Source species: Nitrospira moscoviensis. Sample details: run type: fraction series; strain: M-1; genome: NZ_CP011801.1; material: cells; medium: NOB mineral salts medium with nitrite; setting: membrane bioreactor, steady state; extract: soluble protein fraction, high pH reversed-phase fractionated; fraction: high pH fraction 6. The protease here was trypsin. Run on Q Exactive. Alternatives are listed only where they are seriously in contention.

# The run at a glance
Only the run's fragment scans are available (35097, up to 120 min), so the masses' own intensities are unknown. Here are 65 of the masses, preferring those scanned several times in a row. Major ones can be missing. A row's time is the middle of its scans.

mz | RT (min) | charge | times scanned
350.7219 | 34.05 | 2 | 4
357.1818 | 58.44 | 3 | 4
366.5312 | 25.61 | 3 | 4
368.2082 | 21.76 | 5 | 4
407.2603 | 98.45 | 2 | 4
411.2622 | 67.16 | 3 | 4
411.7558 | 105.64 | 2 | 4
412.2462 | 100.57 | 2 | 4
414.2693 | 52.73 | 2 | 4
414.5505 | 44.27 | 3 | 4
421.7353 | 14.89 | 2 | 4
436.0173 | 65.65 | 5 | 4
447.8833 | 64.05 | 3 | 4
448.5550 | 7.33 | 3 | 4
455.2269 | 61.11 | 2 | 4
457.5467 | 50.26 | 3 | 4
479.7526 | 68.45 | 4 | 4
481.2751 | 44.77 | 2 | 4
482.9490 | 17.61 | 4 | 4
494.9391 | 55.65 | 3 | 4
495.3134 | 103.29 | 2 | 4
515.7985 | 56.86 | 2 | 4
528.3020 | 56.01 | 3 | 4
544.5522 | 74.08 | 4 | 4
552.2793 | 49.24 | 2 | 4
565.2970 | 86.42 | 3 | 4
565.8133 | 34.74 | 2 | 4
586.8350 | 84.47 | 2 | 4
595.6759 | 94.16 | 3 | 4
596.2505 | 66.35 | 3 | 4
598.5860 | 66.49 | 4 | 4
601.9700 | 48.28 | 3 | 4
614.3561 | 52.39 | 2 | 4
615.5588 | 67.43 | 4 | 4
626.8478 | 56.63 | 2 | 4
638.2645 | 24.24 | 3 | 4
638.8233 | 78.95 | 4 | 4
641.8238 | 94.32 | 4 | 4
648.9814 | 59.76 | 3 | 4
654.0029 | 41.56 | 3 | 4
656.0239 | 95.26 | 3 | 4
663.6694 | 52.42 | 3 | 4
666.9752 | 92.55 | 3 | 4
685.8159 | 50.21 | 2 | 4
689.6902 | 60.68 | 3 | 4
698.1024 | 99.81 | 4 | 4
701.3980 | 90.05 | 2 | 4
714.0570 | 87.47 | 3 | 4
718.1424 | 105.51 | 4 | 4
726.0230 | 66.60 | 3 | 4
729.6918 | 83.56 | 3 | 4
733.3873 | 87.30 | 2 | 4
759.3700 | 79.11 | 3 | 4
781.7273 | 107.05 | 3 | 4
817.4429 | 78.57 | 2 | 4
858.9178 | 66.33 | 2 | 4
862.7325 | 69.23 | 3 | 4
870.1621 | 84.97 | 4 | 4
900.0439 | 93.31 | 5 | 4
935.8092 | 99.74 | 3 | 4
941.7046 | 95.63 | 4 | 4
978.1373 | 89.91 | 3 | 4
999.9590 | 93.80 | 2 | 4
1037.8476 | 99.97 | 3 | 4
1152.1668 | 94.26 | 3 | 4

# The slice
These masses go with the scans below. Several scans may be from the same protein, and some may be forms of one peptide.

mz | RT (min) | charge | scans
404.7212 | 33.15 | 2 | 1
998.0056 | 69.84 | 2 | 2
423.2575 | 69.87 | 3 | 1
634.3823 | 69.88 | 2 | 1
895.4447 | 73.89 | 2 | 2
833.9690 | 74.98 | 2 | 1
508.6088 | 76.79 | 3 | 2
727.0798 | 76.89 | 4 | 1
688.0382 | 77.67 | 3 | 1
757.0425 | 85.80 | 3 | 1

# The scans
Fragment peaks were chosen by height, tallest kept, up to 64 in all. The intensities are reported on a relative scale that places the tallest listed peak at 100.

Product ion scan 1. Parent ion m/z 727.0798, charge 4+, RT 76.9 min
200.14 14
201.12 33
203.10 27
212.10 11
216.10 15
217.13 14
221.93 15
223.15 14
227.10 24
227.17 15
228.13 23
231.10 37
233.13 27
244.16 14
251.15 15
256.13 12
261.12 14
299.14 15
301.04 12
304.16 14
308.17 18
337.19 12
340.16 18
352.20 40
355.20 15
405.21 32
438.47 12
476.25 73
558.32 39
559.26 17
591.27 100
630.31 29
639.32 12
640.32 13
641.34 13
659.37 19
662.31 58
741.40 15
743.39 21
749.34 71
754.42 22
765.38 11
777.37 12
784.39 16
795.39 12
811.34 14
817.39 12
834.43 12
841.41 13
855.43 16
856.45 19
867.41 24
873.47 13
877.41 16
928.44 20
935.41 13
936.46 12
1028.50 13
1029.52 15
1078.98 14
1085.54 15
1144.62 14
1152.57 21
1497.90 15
Putative peptide: FPASVHFEGLMTHLADTDGESADATER as its M+1 isotope, probability 90%
From: Alanine racemase (alr, A0A0K2GBC5)
Peak assignments:
200.14 14 unassigned
201.12 33 unassigned
203.10 27 unassigned
212.10 11 unassigned
216.10 15 unassigned
217.13 14 a(2)
221.93 15 unassigned
223.15 14 unassigned
227.10 24 unassigned
227.17 15 unassigned
228.13 23 unassigned
231.10 37 unassigned
233.13 27 unassigned
244.16 14 unassigned
251.15 15 unassigned
256.13 12 PAS internal
261.12 14 unassigned
299.14 15 unassigned
301.04 12 unassigned
304.16 14 y(2)
308.17 18 unassigned
337.19 12 unassigned
340.16 18 unassigned
352.20 40 THL internal
355.20 15 PASV internal
405.21 32 y(3)
438.47 12 unassigned
476.25 73 y(4)
558.32 39 unassigned
559.26 17 unassigned
591.27 100 y(5)
630.31 29 unassigned
639.32 12 b(6)
640.32 13 b(6) isotope
641.34 13 unassigned
659.37 19 unassigned
662.31 58 y(6)
741.40 15 unassigned
743.39 21 unassigned
749.34 71 y(7)
754.42 22 unassigned
765.38 11 unassigned
777.37 12 unassigned
784.39 16 b(14)++
795.39 12 unassigned
811.34 14 unassigned
817.39 12 unassigned
834.43 12 unassigned
841.41 13 unassigned
855.43 16 unassigned
856.45 19 unassigned
867.41 24 unassigned
873.47 13 unassigned
877.41 16 b(16)++
928.44 20 unassigned
935.41 13 y(9)
936.46 12 unassigned
1028.50 13 unassigned
1029.52 15 unassigned
1078.98 14 unassigned
1085.54 15 b(10)
1144.62 14 unassigned
1152.57 21 unassigned
1497.90 15 unassigned

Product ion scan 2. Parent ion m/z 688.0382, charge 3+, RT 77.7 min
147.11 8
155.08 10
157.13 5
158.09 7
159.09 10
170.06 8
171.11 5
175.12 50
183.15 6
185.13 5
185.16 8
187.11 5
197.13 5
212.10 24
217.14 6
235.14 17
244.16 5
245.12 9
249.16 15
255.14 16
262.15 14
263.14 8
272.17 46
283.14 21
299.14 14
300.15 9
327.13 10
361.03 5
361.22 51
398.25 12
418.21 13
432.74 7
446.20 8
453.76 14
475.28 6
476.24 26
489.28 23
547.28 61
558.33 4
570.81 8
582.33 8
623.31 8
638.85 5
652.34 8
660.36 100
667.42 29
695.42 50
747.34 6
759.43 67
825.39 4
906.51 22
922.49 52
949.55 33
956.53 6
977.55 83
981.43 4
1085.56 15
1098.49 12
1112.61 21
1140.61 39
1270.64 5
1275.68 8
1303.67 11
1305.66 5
Putative peptide: AGLRPSIPGGAYYVLADVSR, probability 99%
From: Aminotransferase (NITMOv2_4823, A0A0K2GJS5)
Peak assignments:
147.11 8 unassigned
155.08 10 PG internal
157.13 5 LA-CO internal
158.09 7 y(1)-NH3
159.09 10 unassigned
170.06 8 unassigned
171.11 5 GL internal
175.12 50 y(1)
183.15 6 unassigned
185.13 5 LA internal
185.16 8 unassigned
187.11 5 VS internal
197.13 5 unassigned
212.10 24 PGG internal
217.14 6 unassigned
235.14 17 YV-CO internal
244.16 5 unassigned
245.12 9 y(2)-NH3
249.16 15 unassigned
255.14 16 unassigned
262.15 14 y(2)
263.14 8 YV internal
272.17 46 unassigned
283.14 21 PGGA internal
299.14 14 YY-CO internal
300.15 9 LAD internal
327.13 10 YY internal
361.03 5 unassigned
361.22 51 y(3)
398.25 12 b(4)
418.21 13 unassigned
432.74 7 unassigned
446.20 8 PGGAY internal
453.76 14 b(10)++
475.28 6 unassigned
476.24 26 y(4)
489.28 23 b(11)++
547.28 61 y(5)
558.33 4 unassigned
570.81 8 b(12)++
582.33 8 b(6)
623.31 8 unassigned
638.85 5 unassigned
652.34 8 b(13)++
660.36 100 y(6)
667.42 29 a(7)
695.42 50 b(7)
747.34 6 unassigned
759.43 67 y(7)
825.39 4 unassigned
906.51 22 b(10)
922.49 52 y(8)
949.55 33 a(11)
956.53 6 unassigned
977.55 83 b(11)
981.43 4 unassigned
1085.56 15 y(9)
1098.49 12 unassigned
1112.61 21 a(12)
1140.61 39 b(12)
1270.64 5 y(12)
1275.68 8 a(13)
1303.67 11 b(13)
1305.66 5 unassigned

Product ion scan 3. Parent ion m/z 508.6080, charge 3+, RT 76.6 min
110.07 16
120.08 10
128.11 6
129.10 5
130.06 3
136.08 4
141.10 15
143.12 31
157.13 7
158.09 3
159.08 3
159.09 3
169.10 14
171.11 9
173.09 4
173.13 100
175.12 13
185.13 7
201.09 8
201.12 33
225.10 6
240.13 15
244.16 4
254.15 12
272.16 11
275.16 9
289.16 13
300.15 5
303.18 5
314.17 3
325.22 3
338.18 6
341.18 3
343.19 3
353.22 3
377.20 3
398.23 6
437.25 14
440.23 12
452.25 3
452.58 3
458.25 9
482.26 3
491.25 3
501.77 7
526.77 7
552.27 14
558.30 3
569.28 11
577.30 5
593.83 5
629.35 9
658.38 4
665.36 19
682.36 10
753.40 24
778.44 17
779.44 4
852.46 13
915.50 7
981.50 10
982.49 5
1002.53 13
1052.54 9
Putative peptide: SIASLAEVALEHAGR, probability 99%
From: HEAT repeat domain-containing protein (NITMOv2_1090, A0A0K2G975)
Peak assignments:
110.07 16 immonium H
120.08 10 unassigned
128.11 6 unassigned
129.10 5 unassigned
130.06 3 unassigned
136.08 4 unassigned
141.10 15 unassigned
143.12 31 unassigned
157.13 7 IA-CO internal
158.09 3 y(1)-NH3
159.08 3 AS internal
159.09 3 unassigned
169.10 14 unassigned
171.11 9 unassigned
173.09 4 AE-CO internal
173.13 100 a(2)
175.12 13 y(1)
185.13 7 IA internal
201.09 8 AE internal
201.12 33 b(2)
225.10 6 unassigned
240.13 15 unassigned
244.16 4 a(3)
254.15 12 b(3)-H2O
272.16 11 b(3)
275.16 9 unassigned
289.16 13 unassigned
300.15 5 AEV internal
303.18 5 y(3)
314.17 3 LAE internal
325.22 3 unassigned
338.18 6 unassigned
341.18 3 b(4)-H2O
343.19 3 ASLA internal
353.22 3 unassigned
377.20 3 y(7)++
398.23 6 unassigned
437.25 14 unassigned
440.23 12 y(4)
452.25 3 unassigned
452.58 3 unassigned
458.25 9 unassigned
482.26 3 y(9)-H2O++
491.25 3 y(9)++
501.77 7 unassigned
526.77 7 y(10)++
552.27 14 unassigned
558.30 3 unassigned
569.28 11 y(5)
577.30 5 unassigned
593.83 5 unassigned
629.35 9 unassigned
658.38 4 unassigned
665.36 19 unassigned
682.36 10 y(6)
753.40 24 y(7)
778.44 17 unassigned
779.44 4 unassigned
852.46 13 y(8)
915.50 7 unassigned
981.50 10 y(9)
982.49 5 unassigned
1002.53 13 unassigned
1052.54 9 y(10)
Probable second peptide in the scan: AVPAAISHLIDVYR, 3+, precursor 508.95. Ions: b(2) 171.11, y(2) 338.18, y(3) 437.25, y(4) 552.27, y(5) 665.36, y(6) 778.44, y(7) 915.50, y(8) 1002.53

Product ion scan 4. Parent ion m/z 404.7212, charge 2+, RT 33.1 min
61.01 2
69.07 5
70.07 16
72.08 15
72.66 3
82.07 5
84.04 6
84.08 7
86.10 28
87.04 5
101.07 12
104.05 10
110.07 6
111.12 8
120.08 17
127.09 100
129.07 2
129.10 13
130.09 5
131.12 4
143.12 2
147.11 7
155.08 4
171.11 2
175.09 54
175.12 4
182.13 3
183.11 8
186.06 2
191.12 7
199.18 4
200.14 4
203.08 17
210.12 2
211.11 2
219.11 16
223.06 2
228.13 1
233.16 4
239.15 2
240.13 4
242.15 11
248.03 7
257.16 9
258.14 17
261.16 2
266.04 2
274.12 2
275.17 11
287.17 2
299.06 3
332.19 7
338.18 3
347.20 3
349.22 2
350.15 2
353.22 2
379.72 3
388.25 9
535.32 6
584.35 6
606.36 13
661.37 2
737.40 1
Putative peptide: AMAFLQK, probability 99%
From: Aminotransferase (NITMOv2_4823, A0A0K2GJS5)
Peak assignments:
61.01 2 unassigned
69.07 5 unassigned
70.07 16 unassigned
72.08 15 unassigned
72.66 3 unassigned
82.07 5 unassigned
84.04 6 immonium Q-NH3
84.08 7 immonium K-NH3
86.10 28 immonium L/I
87.04 5 unassigned
101.07 12 immonium Q
104.05 10 immonium M
110.07 6 unassigned
111.12 8 unassigned
120.08 17 immonium F
127.09 100 unassigned
129.07 2 unassigned
129.10 13 y(1)-H2O
130.09 5 y(1)-NH3
131.12 4 unassigned
143.12 2 unassigned
147.11 7 y(1)
155.08 4 unassigned
171.11 2 unassigned
175.09 54 a(2)
175.12 4 unassigned
182.13 3 unassigned
183.11 8 unassigned
186.06 2 unassigned
191.12 7 unassigned
199.18 4 unassigned
200.14 4 unassigned
203.08 17 b(2)
210.12 2 unassigned
211.11 2 unassigned
219.11 16 unassigned
223.06 2 unassigned
228.13 1 unassigned
233.16 4 unassigned
239.15 2 unassigned
240.13 4 unassigned
242.15 11 unassigned
248.03 7 unassigned
257.16 9 y(2)-H2O
258.14 17 y(2)-NH3
261.16 2 unassigned
266.04 2 unassigned
274.12 2 b(3)
275.17 11 y(2)
287.17 2 unassigned
299.06 3 unassigned
332.19 7 AFL internal
338.18 3 unassigned
347.20 3 unassigned
349.22 2 unassigned
350.15 2 MAF internal
353.22 2 unassigned
379.72 3 unassigned
388.25 9 y(3)
535.32 6 y(4)
584.35 6 unassigned
606.36 13 y(5)
661.37 2 unassigned
737.40 1 y(6)

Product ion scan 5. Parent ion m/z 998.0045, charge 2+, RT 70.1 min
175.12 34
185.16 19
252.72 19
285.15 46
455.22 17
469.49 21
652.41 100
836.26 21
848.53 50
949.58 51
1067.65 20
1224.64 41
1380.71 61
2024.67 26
Putative peptide: GLNMAQGVC[Carbamidomethyl]DTPVPPAVIR, probability 90%
From: Aminotransferase (NITMOv2_4823, A0A0K2GJS5)
Peak assignments:
175.12 34 y(1)
185.16 19 unassigned
252.72 19 unassigned
285.15 46 b(3)
455.22 17 unassigned
469.49 21 unassigned
652.41 100 y(6)
836.26 21 unassigned
848.53 50 y(8)
949.58 51 y(9)
1067.65 20 unassigned
1224.64 41 y(11)
1380.71 61 y(13)
2024.67 26 unassigned

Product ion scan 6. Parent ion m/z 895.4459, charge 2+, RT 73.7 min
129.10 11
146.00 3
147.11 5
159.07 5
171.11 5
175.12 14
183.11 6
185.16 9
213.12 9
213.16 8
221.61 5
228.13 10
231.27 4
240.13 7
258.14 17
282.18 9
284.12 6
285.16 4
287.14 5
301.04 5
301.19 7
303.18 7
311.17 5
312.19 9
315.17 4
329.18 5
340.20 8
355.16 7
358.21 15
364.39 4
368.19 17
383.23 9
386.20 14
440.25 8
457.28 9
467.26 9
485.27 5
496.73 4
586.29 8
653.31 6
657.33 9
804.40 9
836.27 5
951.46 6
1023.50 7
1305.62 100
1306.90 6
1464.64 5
Putative peptide: TGVAGVPGEAFFAGPEGAR, probability 99%
From: Aminotransferase (NITMOv2_4823, A0A0K2GJS5)
Peak assignments:
129.10 11 unassigned
146.00 3 unassigned
147.11 5 unassigned
159.07 5 b(2)
171.11 5 VA internal
175.12 14 y(1)
183.11 6 unassigned
185.16 9 unassigned
213.12 9 unassigned
213.16 8 unassigned
221.61 5 unassigned
228.13 10 GVA internal
231.27 4 unassigned
240.13 7 b(3)-H2O
258.14 17 b(3)
282.18 9 unassigned
284.12 6 PGE internal
285.16 4 GVAG internal
287.14 5 unassigned
301.04 5 unassigned
301.19 7 a(4)
303.18 7 y(3)
311.17 5 b(4)-H2O
312.19 9 unassigned
315.17 4 unassigned
329.18 5 b(4)
340.20 8 unassigned
355.16 7 PGEA internal
358.21 15 a(5)
364.39 4 unassigned
368.19 17 b(5)-H2O
383.23 9 unassigned
386.20 14 b(5)
440.25 8 unassigned
457.28 9 a(6)
467.26 9 b(6)-H2O
485.27 5 b(6)
496.73 4 unassigned
586.29 8 y(6)
653.31 6 y(13)++
657.33 9 y(7)
804.40 9 y(8)
836.27 5 unassigned
951.46 6 y(9)
1023.50 7 unassigned
1305.62 100 y(13)
1306.90 6 unassigned
1464.64 5 unassigned

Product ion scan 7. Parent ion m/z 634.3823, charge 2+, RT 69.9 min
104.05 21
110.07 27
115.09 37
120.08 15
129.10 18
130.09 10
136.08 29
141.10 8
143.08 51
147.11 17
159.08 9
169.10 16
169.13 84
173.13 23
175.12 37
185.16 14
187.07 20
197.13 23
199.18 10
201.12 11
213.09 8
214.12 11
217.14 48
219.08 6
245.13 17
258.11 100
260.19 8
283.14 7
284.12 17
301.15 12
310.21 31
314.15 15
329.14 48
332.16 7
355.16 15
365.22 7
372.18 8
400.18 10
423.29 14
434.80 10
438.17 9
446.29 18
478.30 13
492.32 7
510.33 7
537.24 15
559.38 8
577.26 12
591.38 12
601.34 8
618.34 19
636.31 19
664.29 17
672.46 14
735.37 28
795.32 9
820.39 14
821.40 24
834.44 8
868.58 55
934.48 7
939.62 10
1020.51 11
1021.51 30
Putative peptide: AADAAPVLISVLK, probability 99%
From: HEAT repeat domain-containing protein (NITMOv2_1090, A0A0K2G975)
Peak assignments:
104.05 21 unassigned
110.07 27 unassigned
115.09 37 a(2)
120.08 15 unassigned
129.10 18 y(1)-H2O
130.09 10 y(1)-NH3
136.08 29 unassigned
141.10 8 unassigned
143.08 51 b(2)
147.11 17 y(1)
159.08 9 unassigned
169.10 16 unassigned
169.13 84 unassigned
173.13 23 unassigned
175.12 37 unassigned
185.16 14 unassigned
187.07 20 unassigned
197.13 23 unassigned
199.18 10 unassigned
201.12 11 unassigned
213.09 8 unassigned
214.12 11 unassigned
217.14 48 unassigned
219.08 6 unassigned
245.13 17 unassigned
258.11 100 b(3)
260.19 8 y(2)
283.14 7 unassigned
284.12 17 unassigned
301.15 12 a(4)
310.21 31 PVL internal
314.15 15 unassigned
329.14 48 b(4)
332.16 7 unassigned
355.16 15 DAAP internal
365.22 7 unassigned
372.18 8 a(5)
400.18 10 b(5)
423.29 14 PVLI internal
434.80 10 y(8)++
438.17 9 unassigned
446.29 18 y(4)
478.30 13 unassigned
492.32 7 unassigned
510.33 7 PVLIS internal
537.24 15 unassigned
559.38 8 y(5)
577.26 12 unassigned
591.38 12 unassigned
601.34 8 unassigned
618.34 19 unassigned
636.31 19 unassigned
664.29 17 unassigned
672.46 14 y(6)
735.37 28 unassigned
795.32 9 unassigned
820.39 14 unassigned
821.40 24 unassigned
834.44 8 unassigned
868.58 55 y(8)
934.48 7 unassigned
939.62 10 y(9)
1020.51 11 unassigned
1021.51 30 unassigned
Probable second peptide in the scan: LMSISDALMQR, 2+, precursor 632.82. Ions: y(1) 175.12, b(2) 245.13, b(3) 332.16, y(5) 618.34, y(7) 820.39, y(9) 1020.51

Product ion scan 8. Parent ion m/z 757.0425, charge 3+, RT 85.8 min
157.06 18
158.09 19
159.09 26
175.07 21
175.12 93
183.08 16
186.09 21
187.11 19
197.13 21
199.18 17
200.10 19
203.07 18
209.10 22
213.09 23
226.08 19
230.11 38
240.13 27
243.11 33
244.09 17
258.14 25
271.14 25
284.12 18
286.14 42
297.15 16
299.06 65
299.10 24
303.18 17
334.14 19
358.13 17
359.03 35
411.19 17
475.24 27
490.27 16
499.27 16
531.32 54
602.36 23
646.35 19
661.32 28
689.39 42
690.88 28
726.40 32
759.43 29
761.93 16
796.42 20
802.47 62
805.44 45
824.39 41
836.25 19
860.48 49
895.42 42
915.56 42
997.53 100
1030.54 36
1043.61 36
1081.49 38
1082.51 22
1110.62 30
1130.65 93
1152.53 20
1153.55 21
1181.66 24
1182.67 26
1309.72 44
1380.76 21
Putative peptide: DSNQDVSAAAGAAIHTLDLTAAR as its M+1 isotope, probability 98%
From: HEAT repeat domain-containing protein (NITMOv2_1090, A0A0K2G975)
Peak assignments:
157.06 18 unassigned
158.09 19 y(1)-NH3
159.09 26 unassigned
175.07 21 a(2)
175.12 93 y(1)
183.08 16 unassigned
186.09 21 unassigned
187.11 19 unassigned
197.13 21 unassigned
199.18 17 unassigned
200.10 19 AAG internal
203.07 18 b(2)
209.10 22 unassigned
213.09 23 unassigned
226.08 19 unassigned
230.11 38 SAA internal
240.13 27 VSA-H2O internal
243.11 33 unassigned
244.09 17 unassigned
258.14 25 VSA internal
271.14 25 AAAG internal
284.12 18 unassigned
286.14 42 unassigned
297.15 16 unassigned
299.06 65 unassigned
299.10 24 b(3)-H2O
303.18 17 unassigned
334.14 19 unassigned
358.13 17 NQD internal
359.03 35 unassigned
411.19 17 unassigned
475.24 27 unassigned
490.27 16 y(9)-H2O++
499.27 16 y(9)++
531.32 54 y(5)
602.36 23 unassigned
646.35 19 y(6)
661.32 28 unassigned
689.39 42 unassigned
690.88 28 y(14)++
726.40 32 y(15)++
759.43 29 y(7)
761.93 16 unassigned
796.42 20 y(17)-H2O++
802.47 62 unassigned
805.44 45 y(17)++
824.39 41 unassigned
836.25 19 unassigned
860.48 49 y(8)
895.42 42 unassigned
915.56 42 unassigned
997.53 100 y(9)
1030.54 36 unassigned
1043.61 36 unassigned
1081.49 38 unassigned
1082.51 22 unassigned
1110.62 30 y(10)
1130.65 93 unassigned
1152.53 20 unassigned
1153.55 21 unassigned
1181.66 24 y(11)
1182.67 26 y(11) isotope
1309.72 44 y(13)
1380.76 21 y(14)

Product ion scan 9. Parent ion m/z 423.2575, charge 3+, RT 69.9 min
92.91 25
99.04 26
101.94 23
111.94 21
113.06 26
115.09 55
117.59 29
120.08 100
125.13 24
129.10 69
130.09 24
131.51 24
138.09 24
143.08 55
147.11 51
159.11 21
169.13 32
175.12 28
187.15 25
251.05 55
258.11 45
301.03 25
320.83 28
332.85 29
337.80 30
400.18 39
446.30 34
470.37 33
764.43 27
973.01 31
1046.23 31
The same neutral mass as scan 7, in a different charge state and at about the same time. Shared peaks include that scan's b(2), b(3), b(5), y(1) and y(4).
Putative peptide: AADAAPVLISVLK, probability 90%
From: HEAT repeat domain-containing protein (NITMOv2_1090, A0A0K2G975)
Peak assignments:
92.91 25 unassigned
99.04 26 unassigned
101.94 23 unassigned
111.94 21 unassigned
113.06 26 unassigned
115.09 55 a(2)
117.59 29 unassigned
120.08 100 unassigned
125.13 24 unassigned
129.10 69 y(1)-H2O
130.09 24 y(1)-NH3
131.51 24 unassigned
138.09 24 unassigned
143.08 55 b(2)
147.11 51 y(1)
159.11 21 unassigned
169.13 32 unassigned
175.12 28 unassigned
187.15 25 unassigned
251.05 55 unassigned
258.11 45 b(3)
301.03 25 unassigned
320.83 28 unassigned
332.85 29 unassigned
337.80 30 unassigned
400.18 39 b(5)
446.30 34 y(4)
470.37 33 unassigned
764.43 27 unassigned
973.01 31 unassigned
1046.23 31 unassigned

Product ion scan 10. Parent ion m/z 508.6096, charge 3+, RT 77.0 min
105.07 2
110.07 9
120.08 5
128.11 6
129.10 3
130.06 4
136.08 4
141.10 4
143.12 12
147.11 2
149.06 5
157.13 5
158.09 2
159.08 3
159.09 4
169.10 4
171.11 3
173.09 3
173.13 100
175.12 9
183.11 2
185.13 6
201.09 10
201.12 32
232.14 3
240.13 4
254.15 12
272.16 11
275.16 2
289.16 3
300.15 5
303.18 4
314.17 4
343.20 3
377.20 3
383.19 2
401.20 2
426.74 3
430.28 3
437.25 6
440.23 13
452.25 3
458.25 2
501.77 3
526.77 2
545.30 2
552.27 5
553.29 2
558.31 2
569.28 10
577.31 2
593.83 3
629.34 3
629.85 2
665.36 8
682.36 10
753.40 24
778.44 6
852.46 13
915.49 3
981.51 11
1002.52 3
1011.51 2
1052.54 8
Same precursor as scan 3 and at about the same time. Shared peaks include that scan's y(5), y(6), y(7), y(7)++, y(8), y(9), y(10) and y(10)++.
Putative peptide: SIASLAEVALEHAGR, probability 99%
From: HEAT repeat domain-containing protein (NITMOv2_1090, A0A0K2G975)
Peak assignments:
105.07 2 unassigned
110.07 9 immonium H
120.08 5 unassigned
128.11 6 unassigned
129.10 3 unassigned
130.06 4 unassigned
136.08 4 unassigned
141.10 4 unassigned
143.12 12 unassigned
147.11 2 unassigned
149.06 5 unassigned
157.13 5 IA-CO internal
158.09 2 y(1)-NH3
159.08 3 AS internal
159.09 4 unassigned
169.10 4 unassigned
171.11 3 unassigned
173.09 3 AE-CO internal
173.13 100 a(2)
175.12 9 y(1)
183.11 2 b(2)-H2O
185.13 6 IA internal
201.09 10 AE internal
201.12 32 b(2)
232.14 3 y(2)
240.13 4 unassigned
254.15 12 b(3)-H2O
272.16 11 b(3)
275.16 2 unassigned
289.16 3 unassigned
300.15 5 AEV internal
303.18 4 y(3)
314.17 4 LAE internal
343.20 3 ASLA internal
377.20 3 y(7)++
383.19 2 unassigned
401.20 2 SLAE internal
426.74 3 y(8)++
430.28 3 unassigned
437.25 6 unassigned
440.23 13 y(4)
452.25 3 unassigned
458.25 2 unassigned
501.77 3 unassigned
526.77 2 y(10)++
545.30 2 unassigned
552.27 5 unassigned
553.29 2 unassigned
558.31 2 unassigned
569.28 10 y(5)
577.31 2 unassigned
593.83 3 unassigned
629.34 3 unassigned
629.85 2 unassigned
665.36 8 unassigned
682.36 10 y(6)
753.40 24 y(7)
778.44 6 unassigned
852.46 13 y(8)
915.49 3 unassigned
981.51 11 y(9)
1002.52 3 unassigned
1011.51 2 unassigned
1052.54 8 y(10)
Probable second peptide in the scan: AVPAAISHLIDVYR, 3+, precursor 508.96. Ions: b(2) 171.11, y(3) 437.25, y(4) 552.27, y(5) 665.36, y(6) 778.44

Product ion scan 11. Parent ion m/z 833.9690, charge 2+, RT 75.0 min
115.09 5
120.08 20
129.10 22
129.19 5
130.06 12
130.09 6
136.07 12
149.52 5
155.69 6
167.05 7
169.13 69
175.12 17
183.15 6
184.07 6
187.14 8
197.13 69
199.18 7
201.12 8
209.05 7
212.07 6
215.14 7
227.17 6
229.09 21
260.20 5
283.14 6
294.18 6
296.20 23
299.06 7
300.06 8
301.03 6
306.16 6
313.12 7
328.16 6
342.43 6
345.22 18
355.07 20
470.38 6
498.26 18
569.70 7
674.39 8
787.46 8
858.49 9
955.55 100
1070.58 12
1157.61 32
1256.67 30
Putative peptide: LTPVVSDPALLTDVAR, probability 99%
From: Alanine racemase (alr, A0A0K2GBC5)
Peak assignments:
115.09 5 unassigned
120.08 20 unassigned
129.10 22 unassigned
129.19 5 unassigned
130.06 12 unassigned
130.09 6 unassigned
136.07 12 unassigned
149.52 5 unassigned
155.69 6 unassigned
167.05 7 unassigned
169.13 69 unassigned
175.12 17 y(1)
183.15 6 unassigned
184.07 6 unassigned
187.14 8 a(2)
197.13 69 b(2)-H2O
199.18 7 LL-CO internal
201.12 8 unassigned
209.05 7 unassigned
212.07 6 unassigned
215.14 7 b(2)
227.17 6 LL internal
229.09 21 unassigned
260.20 5 unassigned
283.14 6 unassigned
294.18 6 b(3)-H2O
296.20 23 PVV internal
299.06 7 unassigned
300.06 8 unassigned
301.03 6 unassigned
306.16 6 unassigned
313.12 7 unassigned
328.16 6 unassigned
342.43 6 unassigned
345.22 18 y(3)
355.07 20 unassigned
470.38 6 unassigned
498.26 18 PVVSD internal
569.70 7 unassigned
674.39 8 y(6)
787.46 8 y(7)
858.49 9 y(8)
955.55 100 y(9)
1070.58 12 y(10)
1157.61 32 y(11)
1256.67 30 y(12)

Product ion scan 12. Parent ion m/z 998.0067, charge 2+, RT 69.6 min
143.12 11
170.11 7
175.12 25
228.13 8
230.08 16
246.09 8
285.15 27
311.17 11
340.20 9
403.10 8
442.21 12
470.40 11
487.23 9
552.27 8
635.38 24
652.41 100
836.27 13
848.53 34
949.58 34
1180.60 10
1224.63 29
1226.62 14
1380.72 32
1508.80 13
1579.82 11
Same precursor as scan 5 and at about the same time. Recurring here: that scan's b(3), y(1), y(6), y(8), y(9), y(11) and y(13).
Putative peptide: GLNMAQGVC[Carbamidomethyl]DTPVPPAVIR, probability 99%
From: Aminotransferase (NITMOv2_4823, A0A0K2GJS5)
Peak assignments:
143.12 11 a(2)
170.11 7 unassigned
175.12 25 y(1)
228.13 8 LN internal
230.08 16 unassigned
246.09 8 NM internal
285.15 27 b(3)
311.17 11 unassigned
340.20 9 unassigned
403.10 8 unassigned
442.21 12 unassigned
470.40 11 unassigned
487.23 9 b(5)
552.27 8 unassigned
635.38 24 y(6)-NH3
652.41 100 y(6)
836.27 13 unassigned
848.53 34 y(8)
949.58 34 y(9)
1180.60 10 unassigned
1224.63 29 y(11)
1226.62 14 unassigned
1380.72 32 y(13)
1508.80 13 unassigned
1579.82 11 y(15)

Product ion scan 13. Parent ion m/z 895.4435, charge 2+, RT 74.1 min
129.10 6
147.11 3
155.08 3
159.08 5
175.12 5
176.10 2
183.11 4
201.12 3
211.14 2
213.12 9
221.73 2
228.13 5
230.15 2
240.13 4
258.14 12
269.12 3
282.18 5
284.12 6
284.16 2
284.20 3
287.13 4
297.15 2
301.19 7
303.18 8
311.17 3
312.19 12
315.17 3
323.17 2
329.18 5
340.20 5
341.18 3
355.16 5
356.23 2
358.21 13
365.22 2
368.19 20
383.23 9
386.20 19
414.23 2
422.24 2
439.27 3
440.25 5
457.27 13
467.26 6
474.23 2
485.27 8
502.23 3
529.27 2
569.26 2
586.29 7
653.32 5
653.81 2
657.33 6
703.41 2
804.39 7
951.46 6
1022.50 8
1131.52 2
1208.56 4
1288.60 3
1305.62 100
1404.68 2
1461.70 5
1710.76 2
The same precursor as scan 6 and at about the same time. Recurring here: that scan's b(6), y(1), y(3), y(6), y(7), y(8), y(9) and y(13).
Putative peptide: TGVAGVPGEAFFAGPEGAR, probability 99%
From: Aminotransferase (NITMOv2_4823, A0A0K2GJS5)
Peak assignments:
129.10 6 unassigned
147.11 3 unassigned
155.08 3 PG internal
159.08 5 b(2)
175.12 5 y(1)
176.10 2 unassigned
183.11 4 unassigned
201.12 3 unassigned
211.14 2 unassigned
213.12 9 unassigned
221.73 2 unassigned
228.13 5 GVA internal
230.15 2 a(3)
240.13 4 b(3)-H2O
258.14 12 b(3)
269.12 3 unassigned
282.18 5 unassigned
284.12 6 PGE internal
284.16 2 unassigned
284.20 3 unassigned
287.13 4 unassigned
297.15 2 unassigned
301.19 7 a(4)
303.18 8 y(3)
311.17 3 b(4)-H2O
312.19 12 unassigned
315.17 3 unassigned
323.17 2 unassigned
329.18 5 b(4)
340.20 5 unassigned
341.18 3 unassigned
355.16 5 PGEA internal
356.23 2 unassigned
358.21 13 a(5)
365.22 2 unassigned
368.19 20 b(5)-H2O
383.23 9 unassigned
386.20 19 b(5)
414.23 2 unassigned
422.24 2 unassigned
439.27 3 unassigned
440.25 5 unassigned
457.27 13 a(6)
467.26 6 b(6)-H2O
474.23 2 unassigned
485.27 8 b(6)
502.23 3 PGEAF internal
529.27 2 y(5)
569.26 2 y(6)-NH3
586.29 7 y(6)
653.32 5 unassigned
653.81 2 unassigned
657.33 6 y(7)
703.41 2 unassigned
804.39 7 y(8)
951.46 6 y(9)
1022.50 8 y(10)
1131.52 2 unassigned
1208.56 4 y(12)
1288.60 3 y(13)-NH3
1305.62 100 y(13)
1404.68 2 y(14)
1461.70 5 y(15)
1710.76 2 unassigned

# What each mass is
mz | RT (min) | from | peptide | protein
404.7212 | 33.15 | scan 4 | AMAFLQK | Aminotransferase (A0A0K2GJS5)
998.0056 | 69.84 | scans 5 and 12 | GLNMAQGVC[Carbamidomethyl]DTPVPPAVIR | Aminotransferase (A0A0K2GJS5)
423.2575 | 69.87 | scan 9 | AADAAPVLISVLK | HEAT repeat domain-containing protein (A0A0K2G975)
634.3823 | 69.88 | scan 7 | AADAAPVLISVLK | HEAT repeat domain-containing protein (A0A0K2G975)
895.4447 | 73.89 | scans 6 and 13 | TGVAGVPGEAFFAGPEGAR | Aminotransferase (A0A0K2GJS5)
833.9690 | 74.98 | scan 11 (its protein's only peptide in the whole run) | LTPVVSDPALLTDVAR | alr (rests on one peptide)
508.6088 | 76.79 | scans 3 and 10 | SIASLAEVALEHAGR | HEAT repeat domain-containing protein (A0A0K2G975)
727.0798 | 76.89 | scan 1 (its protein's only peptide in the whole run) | FPASVHFEGLMTHLADTDGESADATER as its M+1 isotope | alr (rests on one peptide)
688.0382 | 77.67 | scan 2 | AGLRPSIPGGAYYVLADVSR | Aminotransferase (A0A0K2GJS5)
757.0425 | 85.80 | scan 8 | DSNQDVSAAAGAAIHTLDLTAAR as its M+1 isotope | HEAT repeat domain-containing protein (A0A0K2G975)

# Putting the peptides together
- Scans 1 and 11: 2 peptides of Alanine racemase (alr, A0A0K2GBC5). These scans cover residues 103-118 and 156-182 of its 386 residues.
- Scans 2, 4, 5, 6, 12 and 13: 4 peptides of Aminotransferase (NITMOv2_4823, A0A0K2GJS5). These scans cover residues 29-47, 307-326 and 336-361 of its 386 residues.
- Scans 3, 7, 8, 9 and 10: 3 peptides of HEAT repeat domain-containing protein (NITMOv2_1090, A0A0K2G975). These scans cover residues 76-98, 213-227 and 260-272 of its 340 residues.